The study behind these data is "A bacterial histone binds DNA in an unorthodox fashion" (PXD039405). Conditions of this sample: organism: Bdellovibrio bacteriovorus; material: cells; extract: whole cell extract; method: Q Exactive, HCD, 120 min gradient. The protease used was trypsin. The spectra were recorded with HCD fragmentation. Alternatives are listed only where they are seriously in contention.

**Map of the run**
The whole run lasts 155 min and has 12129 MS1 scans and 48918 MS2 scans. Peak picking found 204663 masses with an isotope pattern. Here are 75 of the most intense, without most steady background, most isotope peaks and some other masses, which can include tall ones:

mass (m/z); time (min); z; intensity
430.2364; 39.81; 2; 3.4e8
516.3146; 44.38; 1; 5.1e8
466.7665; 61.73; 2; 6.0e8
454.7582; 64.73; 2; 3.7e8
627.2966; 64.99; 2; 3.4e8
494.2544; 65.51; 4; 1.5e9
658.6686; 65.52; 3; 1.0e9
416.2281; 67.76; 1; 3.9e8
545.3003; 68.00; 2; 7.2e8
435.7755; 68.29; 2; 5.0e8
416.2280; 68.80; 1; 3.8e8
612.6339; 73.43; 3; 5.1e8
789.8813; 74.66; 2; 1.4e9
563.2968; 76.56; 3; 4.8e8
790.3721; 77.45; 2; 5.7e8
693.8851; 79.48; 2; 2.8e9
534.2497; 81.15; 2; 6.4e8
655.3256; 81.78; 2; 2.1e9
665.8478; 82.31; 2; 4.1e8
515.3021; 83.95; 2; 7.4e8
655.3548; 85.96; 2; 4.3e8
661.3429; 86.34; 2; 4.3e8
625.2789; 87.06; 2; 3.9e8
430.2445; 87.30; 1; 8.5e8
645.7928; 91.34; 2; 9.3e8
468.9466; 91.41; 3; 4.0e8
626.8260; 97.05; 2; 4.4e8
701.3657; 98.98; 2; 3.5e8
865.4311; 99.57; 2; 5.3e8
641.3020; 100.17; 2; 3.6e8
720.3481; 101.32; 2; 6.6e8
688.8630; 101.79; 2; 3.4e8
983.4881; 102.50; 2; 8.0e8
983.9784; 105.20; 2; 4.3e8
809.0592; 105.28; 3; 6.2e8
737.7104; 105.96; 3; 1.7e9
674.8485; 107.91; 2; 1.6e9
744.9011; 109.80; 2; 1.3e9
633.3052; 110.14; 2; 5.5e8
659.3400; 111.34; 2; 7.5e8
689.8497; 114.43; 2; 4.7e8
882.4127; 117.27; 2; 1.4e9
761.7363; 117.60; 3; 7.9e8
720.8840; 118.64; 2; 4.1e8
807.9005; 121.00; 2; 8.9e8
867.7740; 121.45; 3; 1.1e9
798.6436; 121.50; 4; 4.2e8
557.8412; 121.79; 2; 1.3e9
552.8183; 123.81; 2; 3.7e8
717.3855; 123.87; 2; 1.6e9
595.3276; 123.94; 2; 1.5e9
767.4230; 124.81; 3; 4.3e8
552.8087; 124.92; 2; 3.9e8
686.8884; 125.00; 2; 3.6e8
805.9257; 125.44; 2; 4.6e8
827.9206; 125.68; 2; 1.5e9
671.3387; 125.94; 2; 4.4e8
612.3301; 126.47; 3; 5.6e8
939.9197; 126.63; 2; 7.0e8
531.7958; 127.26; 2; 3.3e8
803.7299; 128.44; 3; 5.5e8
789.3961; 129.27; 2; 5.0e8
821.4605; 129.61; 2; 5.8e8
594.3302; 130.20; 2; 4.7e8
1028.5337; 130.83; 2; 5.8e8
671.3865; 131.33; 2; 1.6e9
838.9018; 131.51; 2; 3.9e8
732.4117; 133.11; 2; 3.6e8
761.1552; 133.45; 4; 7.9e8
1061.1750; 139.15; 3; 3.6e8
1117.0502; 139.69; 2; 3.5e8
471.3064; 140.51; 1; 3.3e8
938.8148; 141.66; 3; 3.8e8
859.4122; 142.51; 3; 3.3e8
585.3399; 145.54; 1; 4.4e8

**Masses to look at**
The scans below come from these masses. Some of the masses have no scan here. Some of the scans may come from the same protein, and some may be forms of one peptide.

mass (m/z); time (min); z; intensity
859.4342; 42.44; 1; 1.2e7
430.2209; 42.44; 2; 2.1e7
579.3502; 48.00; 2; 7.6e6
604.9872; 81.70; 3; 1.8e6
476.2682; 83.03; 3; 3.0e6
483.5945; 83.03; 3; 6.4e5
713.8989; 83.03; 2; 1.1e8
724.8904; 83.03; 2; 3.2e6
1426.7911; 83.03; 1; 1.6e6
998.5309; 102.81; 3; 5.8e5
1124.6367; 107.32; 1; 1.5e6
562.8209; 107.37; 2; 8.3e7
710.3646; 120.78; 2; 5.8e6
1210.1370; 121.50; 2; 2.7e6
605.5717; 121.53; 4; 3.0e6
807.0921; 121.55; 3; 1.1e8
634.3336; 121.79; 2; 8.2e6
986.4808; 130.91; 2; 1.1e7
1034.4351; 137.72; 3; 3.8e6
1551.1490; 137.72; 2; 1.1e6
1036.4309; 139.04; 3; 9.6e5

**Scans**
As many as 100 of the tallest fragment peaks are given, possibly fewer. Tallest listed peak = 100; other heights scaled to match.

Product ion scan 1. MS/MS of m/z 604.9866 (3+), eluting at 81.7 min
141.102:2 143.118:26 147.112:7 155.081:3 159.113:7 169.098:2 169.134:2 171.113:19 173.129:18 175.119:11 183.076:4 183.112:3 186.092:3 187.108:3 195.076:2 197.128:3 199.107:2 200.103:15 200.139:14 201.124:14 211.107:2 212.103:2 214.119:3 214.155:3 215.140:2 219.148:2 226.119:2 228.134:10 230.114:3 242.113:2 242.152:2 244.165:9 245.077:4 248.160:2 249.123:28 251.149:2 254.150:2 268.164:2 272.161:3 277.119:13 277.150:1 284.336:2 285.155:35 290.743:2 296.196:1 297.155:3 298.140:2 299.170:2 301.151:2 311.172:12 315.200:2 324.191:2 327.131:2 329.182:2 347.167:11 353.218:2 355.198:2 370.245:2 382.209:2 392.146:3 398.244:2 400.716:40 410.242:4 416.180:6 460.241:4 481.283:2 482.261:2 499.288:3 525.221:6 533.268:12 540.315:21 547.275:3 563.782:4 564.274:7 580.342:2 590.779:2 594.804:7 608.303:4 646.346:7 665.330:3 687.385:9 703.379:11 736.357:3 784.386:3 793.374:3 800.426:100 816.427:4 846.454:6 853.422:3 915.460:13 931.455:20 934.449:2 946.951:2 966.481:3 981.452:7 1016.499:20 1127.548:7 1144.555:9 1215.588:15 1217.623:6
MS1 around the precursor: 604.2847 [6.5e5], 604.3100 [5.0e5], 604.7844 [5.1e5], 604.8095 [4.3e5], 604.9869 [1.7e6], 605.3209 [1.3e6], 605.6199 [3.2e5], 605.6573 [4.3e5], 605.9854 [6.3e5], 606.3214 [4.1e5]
Putative peptide: AVNLTVAQTDPGIK[Carboxymethyl]GDR - moderate, 75%
Fragment assignments: 143.118 (a(2)), 155.081 (int(PG)), 171.113 (b(2)), 173.129 (int(TV-CO)), 175.119 (y(1)), 183.112 (int(TV-H2O)), 197.128 (int(LT-H2O)), 200.103 (int(AQ)), 200.139 (int(NL-CO)), 201.124 (int(TV)), 212.103 (int(QT-H2O)), 214.119 (int(VN)), 215.140 (int(LT)), 228.134 (int(NL)), 230.114 (int(QT)), 254.150 (int(TVA-H2O)), 268.164 (int(PGI)), 272.161 (int(TVA)), 285.155 (b(3)), 299.170 (int(VAQ)), 301.151 (int(AQT)), 311.172 (int(NLT-H2O)), 329.182 (int(NLT)), 347.167 (y(3)), 370.245 (a(4)), 398.244 (b(4)), 400.716 (y(7) 2+), 416.180 (int(AQTD)), 481.283 (b(5)-H2O), 482.261 (b(5)-NH3), 499.288 (b(5)), 533.268 (y(4)), 563.782 (y(10)-H2O 2+), 564.274 (y(10)-NH3 2+), 580.342 (b(6)-H2O), 608.303 (y(11) 2+), 646.346 (y(5)), 703.379 (y(6)), 800.426 (y(7)), 915.460 (y(8)), 1016.499 (y(9)), 1144.555 (y(10)), 1215.588 (y(11))

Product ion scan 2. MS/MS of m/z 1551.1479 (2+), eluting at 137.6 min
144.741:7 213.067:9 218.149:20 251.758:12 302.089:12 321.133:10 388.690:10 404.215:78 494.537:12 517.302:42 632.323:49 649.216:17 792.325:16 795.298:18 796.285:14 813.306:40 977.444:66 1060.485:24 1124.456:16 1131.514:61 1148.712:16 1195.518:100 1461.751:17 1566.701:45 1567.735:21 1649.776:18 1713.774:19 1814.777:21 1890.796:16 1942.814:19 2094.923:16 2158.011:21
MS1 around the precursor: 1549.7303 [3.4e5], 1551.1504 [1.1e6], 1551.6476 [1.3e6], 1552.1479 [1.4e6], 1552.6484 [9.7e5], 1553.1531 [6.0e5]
Putative peptide: DDTGYNFMSQETFEQIAM[Oxidation]SEEDLGEAK - strong, 90%
Fragment assignments: 218.149 (y(2)), 404.215 (y(4)), 517.302 (y(5)), 632.323 (y(6)), 649.216 (b(6)-NH3), 795.298 (b(7)-H2O), 796.285 (b(7)-NH3), 813.306 (b(7)), 977.444 (y(9)), 1060.485 (y(10)-CH4SO), 1131.514 (y(11)-CH4SO), 1195.518 (y(11))

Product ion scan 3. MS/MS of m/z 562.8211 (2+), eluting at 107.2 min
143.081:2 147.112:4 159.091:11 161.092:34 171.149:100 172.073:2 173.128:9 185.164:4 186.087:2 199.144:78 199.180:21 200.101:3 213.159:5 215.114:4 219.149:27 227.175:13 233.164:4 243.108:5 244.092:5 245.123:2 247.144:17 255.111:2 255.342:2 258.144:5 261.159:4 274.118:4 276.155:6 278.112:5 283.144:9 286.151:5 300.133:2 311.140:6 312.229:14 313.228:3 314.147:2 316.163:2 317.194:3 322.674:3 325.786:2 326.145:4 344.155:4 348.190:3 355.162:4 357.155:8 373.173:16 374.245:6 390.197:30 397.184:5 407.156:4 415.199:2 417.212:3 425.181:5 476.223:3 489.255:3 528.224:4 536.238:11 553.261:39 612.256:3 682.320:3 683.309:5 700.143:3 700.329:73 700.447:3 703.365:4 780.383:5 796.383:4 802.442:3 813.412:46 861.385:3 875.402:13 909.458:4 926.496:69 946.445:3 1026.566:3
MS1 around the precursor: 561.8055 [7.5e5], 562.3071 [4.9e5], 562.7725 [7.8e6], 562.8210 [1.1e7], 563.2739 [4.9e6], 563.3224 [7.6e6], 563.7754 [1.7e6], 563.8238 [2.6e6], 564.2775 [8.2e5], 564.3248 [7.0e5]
Putative peptide: VVILFYNEK - very strong, 99%
Fragment assignments: 147.112 (y(1)), 171.149 (a(2)), 185.164 (int(VI-CO)), 199.144 (b(2)), 199.180 (int(IL-CO)), 213.159 (int(VI)), 227.175 (int(IL)), 233.164 (int(LF-CO)), 244.092 (int(NE)), 258.144 (y(2)-H2O), 261.159 (int(LF)), 276.155 (y(2)), 278.112 (int(YN)), 283.144 (int(FY-CO)), 311.140 (int(FY)), 312.229 (b(3)), 373.173 (y(3)-NH3), 374.245 (int(ILF)), 390.197 (y(3)), 407.156 (int(YNE)), 425.181 (int(FYN)), 536.238 (y(4)-NH3), 553.261 (y(4)), 682.320 (y(5)-H2O), 683.309 (y(5)-NH3), 700.329 (y(5)), 796.383 (y(6)-NH3), 813.412 (y(6)), 926.496 (y(7))

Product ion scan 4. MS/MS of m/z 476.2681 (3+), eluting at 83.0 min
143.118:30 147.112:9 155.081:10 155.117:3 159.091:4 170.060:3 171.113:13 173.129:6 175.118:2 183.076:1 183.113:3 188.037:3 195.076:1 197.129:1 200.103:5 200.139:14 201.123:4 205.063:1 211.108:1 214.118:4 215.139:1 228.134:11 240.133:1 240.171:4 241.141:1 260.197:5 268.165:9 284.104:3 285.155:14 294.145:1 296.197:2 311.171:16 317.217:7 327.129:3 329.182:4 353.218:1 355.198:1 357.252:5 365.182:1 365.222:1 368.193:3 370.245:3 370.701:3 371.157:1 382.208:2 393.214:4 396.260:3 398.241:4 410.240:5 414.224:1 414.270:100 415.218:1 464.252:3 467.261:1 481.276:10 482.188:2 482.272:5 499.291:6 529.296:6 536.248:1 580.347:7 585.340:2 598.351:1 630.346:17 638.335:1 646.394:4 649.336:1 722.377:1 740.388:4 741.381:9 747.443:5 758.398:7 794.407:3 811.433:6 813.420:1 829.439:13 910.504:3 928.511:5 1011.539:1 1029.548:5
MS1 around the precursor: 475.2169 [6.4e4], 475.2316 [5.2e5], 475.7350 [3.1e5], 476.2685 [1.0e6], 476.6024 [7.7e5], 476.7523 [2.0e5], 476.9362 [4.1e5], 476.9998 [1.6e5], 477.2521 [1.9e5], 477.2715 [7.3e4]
Putative peptide: AVNLTVAQTDPGIK - very strong, 99%
Fragment assignments: 143.118 (a(2)), 147.112 (y(1)), 155.081 (int(PG)), 171.113 (b(2)), 173.129 (int(TV-CO)), 183.113 (int(TV-H2O)), 197.129 (int(LT-H2O)), 200.103 (int(AQ)), 200.139 (int(NL-CO)), 201.123 (int(TV)), 214.118 (int(VN)), 215.139 (int(LT)), 228.134 (int(NL)), 260.197 (y(2)), 268.165 (int(PGI)), 285.155 (b(3)), 311.171 (int(NLT-H2O)), 317.217 (y(3)), 329.182 (int(NLT)), 370.245 (a(4)), 370.701 (y(7)-H2O 2+), 371.157 (int(TDPG)), 396.260 (y(4)-H2O), 398.241 (b(4)), 414.270 (y(4)), 415.218 (y(8) 2+), 481.276 (b(5)-H2O), 499.291 (b(5)), 529.296 (y(5)), 580.347 (b(6)-H2O), 598.351 (b(6)), 630.346 (y(6)), 740.388 (y(7)-H2O), 741.381 (y(7)-NH3), 758.398 (y(7)), 811.433 (y(8)-H2O), 829.439 (y(8)), 910.504 (y(9)-H2O), 928.511 (y(9)), 1011.539 (y(10)-H2O), 1029.548 (y(10))

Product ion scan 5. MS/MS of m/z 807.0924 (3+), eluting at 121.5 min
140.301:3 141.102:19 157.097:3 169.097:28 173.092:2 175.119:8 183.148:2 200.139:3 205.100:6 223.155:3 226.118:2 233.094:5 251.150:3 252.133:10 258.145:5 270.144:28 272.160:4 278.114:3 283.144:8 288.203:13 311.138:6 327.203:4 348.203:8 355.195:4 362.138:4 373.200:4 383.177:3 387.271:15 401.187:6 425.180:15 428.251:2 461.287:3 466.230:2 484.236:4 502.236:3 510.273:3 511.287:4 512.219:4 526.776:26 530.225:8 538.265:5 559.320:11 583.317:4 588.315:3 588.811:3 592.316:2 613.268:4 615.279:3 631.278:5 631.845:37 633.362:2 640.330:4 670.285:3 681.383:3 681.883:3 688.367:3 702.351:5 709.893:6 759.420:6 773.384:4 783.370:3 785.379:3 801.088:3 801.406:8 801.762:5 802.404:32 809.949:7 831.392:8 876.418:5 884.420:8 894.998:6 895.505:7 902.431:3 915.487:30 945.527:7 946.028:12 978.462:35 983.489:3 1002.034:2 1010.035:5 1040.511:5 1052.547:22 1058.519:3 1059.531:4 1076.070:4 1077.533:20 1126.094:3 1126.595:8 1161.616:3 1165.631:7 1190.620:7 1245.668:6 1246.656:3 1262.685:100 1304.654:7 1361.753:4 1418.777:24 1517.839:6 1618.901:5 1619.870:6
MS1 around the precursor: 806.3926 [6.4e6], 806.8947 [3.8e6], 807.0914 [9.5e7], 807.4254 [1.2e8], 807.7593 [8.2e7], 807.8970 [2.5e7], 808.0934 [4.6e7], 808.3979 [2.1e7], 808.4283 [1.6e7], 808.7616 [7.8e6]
Putative peptide: PATMETGLTVGVPLHINEGDVLR - very strong, 99%
Fragment assignments: 141.102 (a(2)), 157.097 (int(VG)), 169.097 (b(2)), 173.092 (int(AT)), 175.119 (y(1)), 205.100 (int(TM-CO)), 223.155 (int(LH-CO)), 233.094 (int(TM)), 251.150 (int(LH)), 252.133 (b(3)-H2O), 258.145 (int(TVG)), 270.144 (b(3)), 272.160 (int(TGL)), 288.203 (y(2)), 348.203 (int(PLH)), 362.138 (int(TME)), 383.177 (b(4)-H2O), 387.271 (y(3)), 401.187 (b(4)), 461.287 (int(PLHI)), 502.236 (a(5)), 512.219 (b(5)-H2O), 526.776 (y(9) 2+), 530.225 (b(5)), 559.320 (y(5)), 583.317 (y(10) 2+), 613.268 (b(6)-H2O), 631.278 (b(6)), 631.845 (y(11) 2+), 670.285 (b(7)-H2O), 681.383 (y(12) 2+), 681.883 (y(12) 2+ iso1), 688.367 (y(6)), 709.893 (y(13) 2+), 759.420 (y(14) 2+), 783.370 (b(8)-H2O), 785.379 (y(7)-NH3), 801.088 (parent-H2O 3+), 802.404 (y(7)), 809.949 (y(15) 2+), 884.420 (b(9)-H2O), 894.998 (y(17) 2+), 895.505 (y(17) 2+ iso1), 902.431 (b(9)), 915.487 (y(8)), 945.527 (y(18) 2+), 946.028 (y(18) 2+ iso1), 983.489 (b(10)-H2O), 1010.035 (y(19) 2+), 1040.511 (b(11)-H2O), 1052.547 (y(9)), 1058.519 (b(11)), 1059.531 (b(11) iso1), 1126.094 (y(21) 2+), 1126.595 (y(21) 2+ iso1), 1161.616 (y(22) 2+), 1165.631 (y(10)), 1245.668 (y(11)-NH3), 1262.685 (y(11)), 1361.753 (y(12)), 1418.777 (y(13)), 1517.839 (y(14)), 1618.901 (y(15))

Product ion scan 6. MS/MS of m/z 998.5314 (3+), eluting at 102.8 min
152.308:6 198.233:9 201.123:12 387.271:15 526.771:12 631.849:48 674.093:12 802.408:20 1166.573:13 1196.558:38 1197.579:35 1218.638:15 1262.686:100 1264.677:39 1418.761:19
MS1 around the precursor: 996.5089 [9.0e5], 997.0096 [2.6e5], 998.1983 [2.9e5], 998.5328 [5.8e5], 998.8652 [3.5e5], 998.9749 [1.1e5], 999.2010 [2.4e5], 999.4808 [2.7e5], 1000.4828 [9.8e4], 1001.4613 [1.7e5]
Putative peptide: VTGATKPATM[Oxidation]ETGLTVGVPLHINEGDVLR isolated at M+1 - weak, 60%
Fragment assignments: 201.123 (b(2)), 387.271 (y(3)), 526.771 (y(9) 2+), 631.849 (y(11) 2+), 802.408 (y(7)), 1262.686 (y(11)), 1418.761 (y(13))

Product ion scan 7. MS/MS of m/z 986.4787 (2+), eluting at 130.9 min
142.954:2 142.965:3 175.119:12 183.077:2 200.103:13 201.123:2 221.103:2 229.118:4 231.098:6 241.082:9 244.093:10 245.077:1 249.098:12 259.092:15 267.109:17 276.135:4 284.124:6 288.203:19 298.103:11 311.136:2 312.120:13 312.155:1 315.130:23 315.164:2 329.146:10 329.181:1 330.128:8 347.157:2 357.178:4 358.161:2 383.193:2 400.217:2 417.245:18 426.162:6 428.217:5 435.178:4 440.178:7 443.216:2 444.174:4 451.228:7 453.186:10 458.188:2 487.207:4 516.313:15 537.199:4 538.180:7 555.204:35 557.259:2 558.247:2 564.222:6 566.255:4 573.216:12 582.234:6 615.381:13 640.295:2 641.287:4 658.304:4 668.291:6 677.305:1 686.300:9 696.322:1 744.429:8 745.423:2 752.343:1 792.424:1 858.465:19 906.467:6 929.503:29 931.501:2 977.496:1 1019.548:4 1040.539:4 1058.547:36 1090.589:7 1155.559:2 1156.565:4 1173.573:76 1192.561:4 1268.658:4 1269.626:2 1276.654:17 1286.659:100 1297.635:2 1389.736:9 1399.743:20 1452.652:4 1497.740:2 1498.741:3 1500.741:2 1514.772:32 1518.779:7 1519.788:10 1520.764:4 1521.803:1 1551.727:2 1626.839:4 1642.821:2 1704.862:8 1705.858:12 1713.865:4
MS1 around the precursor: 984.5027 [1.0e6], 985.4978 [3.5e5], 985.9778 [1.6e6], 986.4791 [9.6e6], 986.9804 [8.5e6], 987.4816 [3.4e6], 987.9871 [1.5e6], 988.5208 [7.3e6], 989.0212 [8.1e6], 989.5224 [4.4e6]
Putative peptide: EEAQDILDEANEVVELR - very strong, 99%
Fragment assignments: 175.119 (y(1)), 200.103 (int(AQ)), 201.123 (int(DI-CO)), 229.118 (int(DI)), 231.098 (a(2)), 241.082 (b(2)-H2O), 244.093 (int(QD)), 245.077 (int(DE)), 259.092 (b(2)), 288.203 (y(2)), 311.136 (int(EAQ-H2O)), 312.120 (b(3)-H2O), 315.130 (int(AQD)), 329.146 (int(EAQ)), 330.128 (b(3)), 357.178 (int(QDI)), 358.161 (int(LDE)), 400.217 (y(3)-NH3), 417.245 (y(3)), 428.217 (int(AQDI)), 440.178 (b(4)-H2O), 444.174 (int(EAQD)), 458.188 (b(4)), 516.313 (y(4)), 555.204 (b(5)-H2O), 573.216 (b(5)), 615.381 (y(5)), 658.304 (a(6)), 668.291 (b(6)-H2O), 686.300 (b(6)), 744.429 (y(6)), 858.465 (y(7)), 929.503 (y(8)), 1040.539 (y(9)-H2O), 1058.547 (y(9)), 1155.559 (y(10)-H2O), 1173.573 (y(10)), 1268.658 (y(11)-H2O), 1269.626 (y(11)-NH3), 1286.659 (y(11)), 1399.743 (y(12)), 1497.740 (y(13)-NH3), 1514.772 (y(13)), 1642.821 (y(14)), 1713.865 (y(15))
Looks chimeric with: EHWELGEALNIIDFER (2+), giving 267.109 (b(2)), 451.228 (y(3)), 453.186 (b(3)), 566.255 (y(4)), 582.234 (b(4)), 792.424 (y(6)), 906.467 (y(7)), 1019.548 (y(8)), 1090.589 (y(9)), 1276.654 (y(11)), 1389.736 (y(12)), 1518.779 (y(13)), 1704.862 (y(14))

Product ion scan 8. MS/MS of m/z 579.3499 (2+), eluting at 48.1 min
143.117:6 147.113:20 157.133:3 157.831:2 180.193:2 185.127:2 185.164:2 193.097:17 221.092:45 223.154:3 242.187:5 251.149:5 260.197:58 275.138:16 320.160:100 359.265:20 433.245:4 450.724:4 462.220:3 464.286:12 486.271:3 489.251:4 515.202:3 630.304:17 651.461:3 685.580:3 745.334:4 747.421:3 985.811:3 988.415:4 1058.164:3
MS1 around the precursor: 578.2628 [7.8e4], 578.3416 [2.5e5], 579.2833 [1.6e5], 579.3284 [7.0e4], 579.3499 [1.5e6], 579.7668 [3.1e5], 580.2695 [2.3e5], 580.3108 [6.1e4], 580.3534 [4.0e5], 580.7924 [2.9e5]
Putative peptide: not identified

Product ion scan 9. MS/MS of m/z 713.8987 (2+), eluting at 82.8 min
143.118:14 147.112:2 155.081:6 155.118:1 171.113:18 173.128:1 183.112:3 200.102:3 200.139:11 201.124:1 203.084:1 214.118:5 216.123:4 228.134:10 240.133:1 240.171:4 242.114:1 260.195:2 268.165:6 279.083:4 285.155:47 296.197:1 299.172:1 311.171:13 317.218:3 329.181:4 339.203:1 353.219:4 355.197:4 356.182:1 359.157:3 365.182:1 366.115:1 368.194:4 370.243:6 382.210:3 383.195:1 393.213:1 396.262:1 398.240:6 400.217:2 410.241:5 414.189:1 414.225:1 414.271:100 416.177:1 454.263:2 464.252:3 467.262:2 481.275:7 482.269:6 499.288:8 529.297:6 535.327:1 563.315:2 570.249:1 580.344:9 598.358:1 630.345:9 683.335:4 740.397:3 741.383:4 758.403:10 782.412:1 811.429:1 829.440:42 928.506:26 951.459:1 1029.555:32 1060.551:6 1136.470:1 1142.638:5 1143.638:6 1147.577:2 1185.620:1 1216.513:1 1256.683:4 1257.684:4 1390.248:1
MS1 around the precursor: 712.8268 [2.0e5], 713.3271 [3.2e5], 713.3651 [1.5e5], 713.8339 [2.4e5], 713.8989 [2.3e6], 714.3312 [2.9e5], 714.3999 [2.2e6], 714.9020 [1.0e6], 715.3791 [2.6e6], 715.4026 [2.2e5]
The same neutral mass as scan 4, in a different charge state and at about the same time. Shared peaks include that scan's y(3), y(4), y(5), y(6), y(7), y(8), y(9) and y(10).
Putative peptide: AVNLTVAQTDPGIK - very strong, 99%
Fragment assignments: 143.118 (a(2)), 147.112 (y(1)), 155.081 (int(PG)), 171.113 (b(2)), 173.128 (int(TV-CO)), 183.112 (int(TV-H2O)), 200.102 (int(AQ)), 200.139 (int(NL-CO)), 201.124 (int(TV)), 214.118 (int(VN)), 228.134 (int(NL)), 260.195 (y(2)), 268.165 (int(PGI)), 285.155 (b(3)), 299.172 (int(VAQ)), 311.171 (int(NLT-H2O)), 317.218 (y(3)), 329.181 (int(NLT)), 370.243 (a(4)), 383.195 (int(DPGI)), 396.262 (y(4)-H2O), 398.240 (b(4)), 400.217 (int(TVAQ)), 414.271 (y(4)), 416.177 (int(AQTD)), 481.275 (b(5)-H2O), 499.288 (b(5)), 529.297 (y(5)), 563.315 (y(11)-NH3 2+), 580.344 (b(6)-H2O), 598.358 (b(6)), 630.345 (y(6)), 740.397 (y(7)-H2O), 741.383 (y(7)-NH3), 758.403 (y(7)), 811.429 (y(8)-H2O), 829.440 (y(8)), 928.506 (y(9)), 1029.555 (y(10)), 1142.638 (y(11)), 1143.638 (y(11) iso1), 1256.683 (y(12)), 1257.684 (y(12) iso1)

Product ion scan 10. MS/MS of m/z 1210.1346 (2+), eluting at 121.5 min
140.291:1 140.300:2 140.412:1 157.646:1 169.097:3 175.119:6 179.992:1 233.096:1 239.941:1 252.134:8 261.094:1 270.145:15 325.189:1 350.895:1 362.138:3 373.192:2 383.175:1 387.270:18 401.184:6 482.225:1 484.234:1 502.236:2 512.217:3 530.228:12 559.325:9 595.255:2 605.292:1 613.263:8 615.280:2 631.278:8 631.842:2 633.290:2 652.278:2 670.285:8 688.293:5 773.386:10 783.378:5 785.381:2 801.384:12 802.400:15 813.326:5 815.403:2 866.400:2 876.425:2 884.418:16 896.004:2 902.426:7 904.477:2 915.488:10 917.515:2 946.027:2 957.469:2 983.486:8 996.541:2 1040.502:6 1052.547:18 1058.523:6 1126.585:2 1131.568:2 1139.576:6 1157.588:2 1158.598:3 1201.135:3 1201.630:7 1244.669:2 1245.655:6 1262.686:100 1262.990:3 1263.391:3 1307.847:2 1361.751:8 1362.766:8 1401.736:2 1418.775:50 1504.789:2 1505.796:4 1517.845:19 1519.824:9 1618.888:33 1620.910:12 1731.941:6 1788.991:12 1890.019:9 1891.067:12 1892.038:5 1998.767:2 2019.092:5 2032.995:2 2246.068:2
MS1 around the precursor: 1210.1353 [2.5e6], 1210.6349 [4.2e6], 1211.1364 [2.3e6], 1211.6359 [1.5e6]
The same neutral mass as scan 5, at another charge and at about the same time. The peaks in common include scan 5's y(8), y(9), y(11), y(11) 2+, y(12), y(13), y(14) and y(15).
Putative peptide: PATMETGLTVGVPLHINEGDVLR - very strong, 99%
Fragment assignments: 169.097 (b(2)), 175.119 (y(1)), 233.096 (int(TM)), 252.134 (b(3)-H2O), 270.145 (b(3)), 362.138 (int(TME)), 373.192 (a(4)), 383.175 (b(4)-H2O), 387.270 (y(3)), 401.184 (b(4)), 502.236 (a(5)), 512.217 (b(5)-H2O), 530.228 (b(5)), 559.325 (y(5)), 613.263 (b(6)-H2O), 631.278 (b(6)), 631.842 (y(11) 2+), 670.285 (b(7)-H2O), 688.293 (b(7)), 773.386 (a(8)), 783.378 (b(8)-H2O), 785.381 (y(7)-NH3), 801.384 (b(8)), 802.400 (y(7)), 884.418 (b(9)-H2O), 902.426 (b(9)), 915.488 (y(8)), 983.486 (b(10)-H2O), 1040.502 (b(11)-H2O), 1052.547 (y(9)), 1058.523 (b(11)), 1139.576 (b(12)-H2O), 1157.588 (b(12)), 1158.598 (b(12) iso1), 1201.135 (parent-H2O 2+), 1201.630 (parent-NH3 2+), 1244.669 (y(11)-H2O), 1245.655 (y(11)-NH3), 1262.686 (y(11)), 1361.751 (y(12)), 1401.736 (y(13)-NH3), 1418.775 (y(13)), 1504.789 (b(15)), 1505.796 (b(15) iso1), 1517.845 (y(14)), 1618.888 (y(15)), 1788.991 (y(17)), 1890.019 (y(18)), 2019.092 (y(19)), 2032.995 (b(20))

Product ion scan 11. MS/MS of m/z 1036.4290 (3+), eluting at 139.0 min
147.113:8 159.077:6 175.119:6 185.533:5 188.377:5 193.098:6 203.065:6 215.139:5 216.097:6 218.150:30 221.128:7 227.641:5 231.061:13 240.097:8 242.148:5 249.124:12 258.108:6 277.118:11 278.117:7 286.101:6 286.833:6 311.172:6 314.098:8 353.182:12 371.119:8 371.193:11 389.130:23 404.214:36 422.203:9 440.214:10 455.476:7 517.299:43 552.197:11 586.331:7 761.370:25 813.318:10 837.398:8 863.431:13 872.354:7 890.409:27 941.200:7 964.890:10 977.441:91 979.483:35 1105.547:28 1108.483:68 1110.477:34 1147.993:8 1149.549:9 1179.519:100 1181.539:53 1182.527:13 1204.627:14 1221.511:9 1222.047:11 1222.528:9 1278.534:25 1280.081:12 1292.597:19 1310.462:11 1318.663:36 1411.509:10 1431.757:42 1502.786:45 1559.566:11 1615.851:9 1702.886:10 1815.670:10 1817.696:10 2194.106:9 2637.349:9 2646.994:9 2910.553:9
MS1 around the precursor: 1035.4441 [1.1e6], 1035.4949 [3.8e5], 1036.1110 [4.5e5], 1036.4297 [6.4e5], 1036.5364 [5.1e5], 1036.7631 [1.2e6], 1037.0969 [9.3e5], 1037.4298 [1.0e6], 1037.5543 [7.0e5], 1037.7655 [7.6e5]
Compared with scan 2, the neutral mass is about 5.98 Da heavier. Shared peaks include that scan's y(2), y(4), y(5) and y(9).
Putative peptide: DDTGYNFMSQETFEQIAMSEEDLGEAK with a sodium ion in place of a proton (+21.982 Da); the site is not settled - strong, 90%
Fragment assignments: 147.113 (y(1)), 159.077 (int(TG)), 203.065 (a(2)), 216.097 (int(SQ)), 218.150 (y(2)), 221.128 (int(TF-CO)), 231.061 (b(2)), 240.097 (int(EQ-H2O)), 242.148 (int(QI)), 249.124 (int(TF)), 258.108 (int(EQ)), 277.118 (int(FE)), 314.098 (b(3)-H2O), 353.182 (int(EQI-H2O)), 371.119 (b(4)-H2O), 371.193 (int(EQI)), 389.130 (b(4)), 404.214 (y(4)), 517.299 (y(5)), 552.197 (b(5)), 761.370 (y(7)), 890.409 (y(8)), 977.441 (y(9)), 1108.483 (y(10)), 1147.993 (y(20) 2+), 1179.519 (y(11)), 1278.534 (y(22) 2+), 1292.597 (y(12)), 1310.462 (b(11)), 1411.509 (b(12)), 1815.670 (b(15))

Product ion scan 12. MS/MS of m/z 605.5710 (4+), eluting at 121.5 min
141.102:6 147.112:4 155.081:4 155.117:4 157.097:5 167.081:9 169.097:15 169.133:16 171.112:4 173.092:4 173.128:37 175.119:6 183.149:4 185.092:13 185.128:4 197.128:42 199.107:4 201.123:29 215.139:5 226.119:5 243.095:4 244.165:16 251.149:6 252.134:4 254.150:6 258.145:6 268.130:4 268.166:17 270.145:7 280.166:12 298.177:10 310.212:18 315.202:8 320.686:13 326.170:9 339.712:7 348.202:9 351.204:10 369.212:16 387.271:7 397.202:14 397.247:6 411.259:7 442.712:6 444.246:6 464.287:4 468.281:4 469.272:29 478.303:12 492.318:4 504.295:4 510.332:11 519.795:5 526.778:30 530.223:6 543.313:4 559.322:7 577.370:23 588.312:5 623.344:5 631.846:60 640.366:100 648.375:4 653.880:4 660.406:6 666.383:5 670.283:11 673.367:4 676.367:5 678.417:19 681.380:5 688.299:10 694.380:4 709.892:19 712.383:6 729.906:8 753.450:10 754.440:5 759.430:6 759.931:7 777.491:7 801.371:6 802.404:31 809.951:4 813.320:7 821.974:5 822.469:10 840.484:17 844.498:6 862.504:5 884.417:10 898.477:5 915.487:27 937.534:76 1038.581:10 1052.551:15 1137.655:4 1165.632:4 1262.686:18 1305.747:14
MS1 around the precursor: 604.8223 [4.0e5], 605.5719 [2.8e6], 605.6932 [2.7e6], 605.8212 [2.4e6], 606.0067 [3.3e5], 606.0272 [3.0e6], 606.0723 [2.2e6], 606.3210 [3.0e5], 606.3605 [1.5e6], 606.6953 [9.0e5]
The same neutral mass as scan 10, in a different charge state and at about the same time. Recurring here: scan 10's y(1), y(3), y(5), y(7), y(8), y(9), y(11) and y(11) 2+.
Putative peptide: PATMETGLTVGVPLHINEGDVLR - very strong, 99%
Fragment assignments: 141.102 (a(2)), 169.097 (b(2)), 175.119 (y(1)), 252.134 (b(3)-H2O), 254.150 (int(GVP)), 258.145 (int(TVG)), 270.145 (b(3)), 280.166 (y(5) 2+), 310.212 (int(VPL)), 348.202 (int(PLH)), 387.271 (y(3)), 526.778 (y(9) 2+), 530.223 (b(5)), 559.322 (y(5)), 631.846 (y(11) 2+), 670.283 (b(7)-H2O), 681.380 (y(12) 2+), 688.299 (b(7)), 709.892 (y(13) 2+), 759.430 (y(14) 2+), 759.931 (y(14) 2+ iso1), 801.371 (b(8)), 802.404 (y(7)), 809.951 (y(15) 2+), 884.417 (b(9)-H2O), 915.487 (y(8)), 1052.551 (y(9)), 1165.632 (y(10)), 1262.686 (y(11))

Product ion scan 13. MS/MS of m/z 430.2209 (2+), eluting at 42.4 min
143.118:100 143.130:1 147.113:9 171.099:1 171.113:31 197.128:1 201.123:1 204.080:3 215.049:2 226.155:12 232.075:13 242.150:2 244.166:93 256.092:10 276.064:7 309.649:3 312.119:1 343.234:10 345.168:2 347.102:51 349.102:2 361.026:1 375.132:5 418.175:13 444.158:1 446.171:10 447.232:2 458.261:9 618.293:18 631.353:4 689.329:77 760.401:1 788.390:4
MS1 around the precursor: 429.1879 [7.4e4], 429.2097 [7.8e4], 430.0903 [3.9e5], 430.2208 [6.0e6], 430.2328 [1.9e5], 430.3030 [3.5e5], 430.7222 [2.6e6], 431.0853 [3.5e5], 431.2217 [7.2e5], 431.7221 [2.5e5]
Putative peptide: AVAC[Carbamidomethyl]DVPK - very strong, 99%
Fragment assignments: 143.118 (a(2)), 147.113 (y(1)), 171.113 (b(2)), 197.128 (int(VP)), 204.080 (int(AC[Carbamidomethyl]-CO)), 226.155 (y(2)-H2O), 232.075 (int(AC[Carbamidomethyl])), 242.150 (b(3)), 244.166 (y(2)), 276.064 (int(C[Carbamidomethyl]D)), 309.649 (y(5) 2+), 343.234 (y(3)), 345.168 (y(6) 2+), 347.102 (int(AC[Carbamidomethyl]D)), 375.132 (int(C[Carbamidomethyl]DV)), 446.171 (int(VAC[Carbamidomethyl]D)), 458.261 (y(4)), 618.293 (y(5)), 689.329 (y(6)), 788.390 (y(7))

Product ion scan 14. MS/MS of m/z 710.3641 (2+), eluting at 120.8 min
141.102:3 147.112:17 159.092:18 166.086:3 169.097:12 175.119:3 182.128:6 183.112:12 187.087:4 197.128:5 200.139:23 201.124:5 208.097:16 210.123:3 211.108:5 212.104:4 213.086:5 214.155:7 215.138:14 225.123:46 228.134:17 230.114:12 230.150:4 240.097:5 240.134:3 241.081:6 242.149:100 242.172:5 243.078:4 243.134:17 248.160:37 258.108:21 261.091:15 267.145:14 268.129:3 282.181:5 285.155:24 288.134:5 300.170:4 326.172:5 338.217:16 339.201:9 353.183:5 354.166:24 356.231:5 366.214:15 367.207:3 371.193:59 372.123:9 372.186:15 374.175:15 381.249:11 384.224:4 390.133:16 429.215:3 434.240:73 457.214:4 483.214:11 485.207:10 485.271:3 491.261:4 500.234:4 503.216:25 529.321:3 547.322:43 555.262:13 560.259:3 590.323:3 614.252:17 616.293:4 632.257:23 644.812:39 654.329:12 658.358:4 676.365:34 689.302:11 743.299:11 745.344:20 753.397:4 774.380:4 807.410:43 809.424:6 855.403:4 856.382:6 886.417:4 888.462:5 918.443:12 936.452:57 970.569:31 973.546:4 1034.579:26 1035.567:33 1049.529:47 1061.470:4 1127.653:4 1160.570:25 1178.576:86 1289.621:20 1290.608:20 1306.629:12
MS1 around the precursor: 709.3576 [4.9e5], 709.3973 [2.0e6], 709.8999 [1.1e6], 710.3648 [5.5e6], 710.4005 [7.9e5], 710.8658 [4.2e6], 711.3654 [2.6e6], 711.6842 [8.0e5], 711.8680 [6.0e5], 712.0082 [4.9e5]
Putative peptide: IQEIEMELWTK - very strong, 99%
Fragment assignments: 147.112 (y(1)), 159.092 (immonium W), 214.155 (a(2)), 215.138 (int(EI-CO)), 225.123 (b(2)-NH3), 230.114 (int(QE-CO)), 230.150 (y(2)-H2O), 240.097 (int(QE-H2O)), 242.149 (b(2)), 243.078 (int(EM-H2O)), 243.134 (int(EI)), 248.160 (y(2)), 258.108 (int(QE)), 261.091 (int(EM)), 288.134 (int(WT)), 300.170 (int(LW)), 353.183 (b(3)-H2O), 354.166 (b(3)-NH3), 371.193 (b(3)), 372.123 (int(EME-H2O)), 374.175 (int(IEM)), 390.133 (int(EME)), 429.215 (int(ELW)), 434.240 (y(3)), 500.234 (int(QEIE)), 503.216 (int(EIEM)), 547.322 (y(4)), 644.812 (y(10)-H2O 2+), 658.358 (y(5)-H2O), 676.365 (y(5)), 807.410 (y(6)), 856.382 (b(7)-NH3), 918.443 (y(7)-H2O), 936.452 (y(7)), 1049.529 (y(8)), 1160.570 (y(9)-H2O), 1178.576 (y(9)), 1289.621 (y(10)-NH3), 1306.629 (y(10))
Looks chimeric with: QVGVPALVVFM[Oxidation]NK (2+), giving 228.134 (b(2)), 285.155 (b(3)), 384.224 (b(4)), 555.262 (y(4)), 654.329 (y(5)), 753.397 (y(6))

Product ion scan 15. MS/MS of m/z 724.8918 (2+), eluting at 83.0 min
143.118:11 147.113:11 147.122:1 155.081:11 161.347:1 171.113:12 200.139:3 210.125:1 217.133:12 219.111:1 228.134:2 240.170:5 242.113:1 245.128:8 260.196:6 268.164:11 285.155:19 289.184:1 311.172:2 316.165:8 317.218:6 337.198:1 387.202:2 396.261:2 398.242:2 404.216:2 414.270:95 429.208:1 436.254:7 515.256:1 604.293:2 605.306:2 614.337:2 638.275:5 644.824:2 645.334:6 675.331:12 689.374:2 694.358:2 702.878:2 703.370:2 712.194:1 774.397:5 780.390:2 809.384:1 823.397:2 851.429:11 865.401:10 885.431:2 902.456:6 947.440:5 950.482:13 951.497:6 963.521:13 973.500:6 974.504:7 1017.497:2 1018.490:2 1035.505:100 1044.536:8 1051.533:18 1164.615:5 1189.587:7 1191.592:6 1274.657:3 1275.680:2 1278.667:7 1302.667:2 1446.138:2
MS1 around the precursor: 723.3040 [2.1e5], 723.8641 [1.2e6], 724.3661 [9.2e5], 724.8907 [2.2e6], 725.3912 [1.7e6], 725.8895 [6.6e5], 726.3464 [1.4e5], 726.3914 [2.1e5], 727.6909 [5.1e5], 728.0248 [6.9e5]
Compared with scan 9, this peptide measures about 21.99 Da heavier. Shared peaks include that scan's b(2), b(3), b(4), y(1), y(2), y(3) and y(4). Moved by the same mass: that scan's y(7) to 780.390, y(8) to 851.429, y(9) to 950.482, y(10) to 1051.533, y(11) to 1164.615.
Putative peptide: AVNLTVAQTDPGIK + a sodium ion in place of a proton (+21.982 Da) (site open) - strong, 90%
Fragment assignments: 143.118 (a(2)), 147.113 (y(1)), 155.081 (int(PG)), 171.113 (b(2)), 200.139 (int(NL-CO)), 228.134 (int(NL)), 260.196 (y(2)), 268.164 (int(PGI)), 285.155 (b(3)), 317.218 (y(3)), 396.261 (y(4)-H2O), 398.242 (b(4)), 414.270 (y(4)), 689.374 (y(13) 2+), 780.390 (y(7)), 851.429 (y(8)), 950.482 (y(9)), 1017.497 (b(10)-H2O), 1018.490 (b(10)-NH3), 1035.505 (b(10)), 1051.533 (y(10)), 1164.615 (y(11)), 1189.587 (b(12)), 1278.667 (y(12)), 1302.667 (b(13))

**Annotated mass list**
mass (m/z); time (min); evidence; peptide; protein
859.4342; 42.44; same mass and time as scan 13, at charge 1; AVAC[Carbamidomethyl]DVPK; efp
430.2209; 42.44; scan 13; AVAC[Carbamidomethyl]DVPK; efp
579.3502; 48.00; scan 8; unassigned; -
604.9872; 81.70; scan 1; AVNLTVAQTDPGIK[Carboxymethyl]GDR (uncertain); efp, if the peptide is right
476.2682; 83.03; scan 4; AVNLTVAQTDPGIK; efp
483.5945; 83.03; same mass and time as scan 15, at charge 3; AVNLTVAQTDPGIK plus a sodium ion in place of a proton (+21.982 Da), site not determined; efp
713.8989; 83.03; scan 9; AVNLTVAQTDPGIK; efp
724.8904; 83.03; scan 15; AVNLTVAQTDPGIK with a sodium ion in place of a proton (+21.982 Da); the site is not settled; efp
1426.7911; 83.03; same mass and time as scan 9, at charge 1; AVNLTVAQTDPGIK; efp
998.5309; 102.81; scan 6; VTGATKPATM[Oxidation]ETGLTVGVPLHINEGDVLR isolated at M+1 (uncertain); efp, if the peptide is right
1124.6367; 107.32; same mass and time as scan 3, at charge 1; VVILFYNEK; efp
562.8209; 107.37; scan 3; VVILFYNEK; efp
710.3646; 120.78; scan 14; IQEIEMELWTK; rny2
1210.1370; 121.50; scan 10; PATMETGLTVGVPLHINEGDVLR; efp
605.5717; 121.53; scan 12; PATMETGLTVGVPLHINEGDVLR; efp
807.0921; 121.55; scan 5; PATMETGLTVGVPLHINEGDVLR; efp
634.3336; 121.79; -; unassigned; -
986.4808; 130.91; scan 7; EEAQDILDEANEVVELR; rny2
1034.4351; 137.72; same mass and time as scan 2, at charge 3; DDTGYNFMSQETFEQIAM[Oxidation]SEEDLGEAK; efp
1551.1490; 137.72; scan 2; DDTGYNFMSQETFEQIAM[Oxidation]SEEDLGEAK; efp
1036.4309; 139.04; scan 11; DDTGYNFMSQETFEQIAMSEEDLGEAK with a sodium ion in place of a proton (+21.982 Da) (unlocalised); efp

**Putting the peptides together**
- Scans 2, 3, 4, 5, 9, 10, 11, 12, 13 and 15: 5 peptides of Elongation factor P (efp, Q6MKB4). These scans cover residues 76-102, 111-141 and 151-173 of its 188 residues. Scans 1 and 6 may belong here too.
- Scans 7 and 14: 2 peptides of Ribonuclease Y 2 (rny2, Q6ML54). These scans cover residues 36-52 and 60-70 of its 527 residues.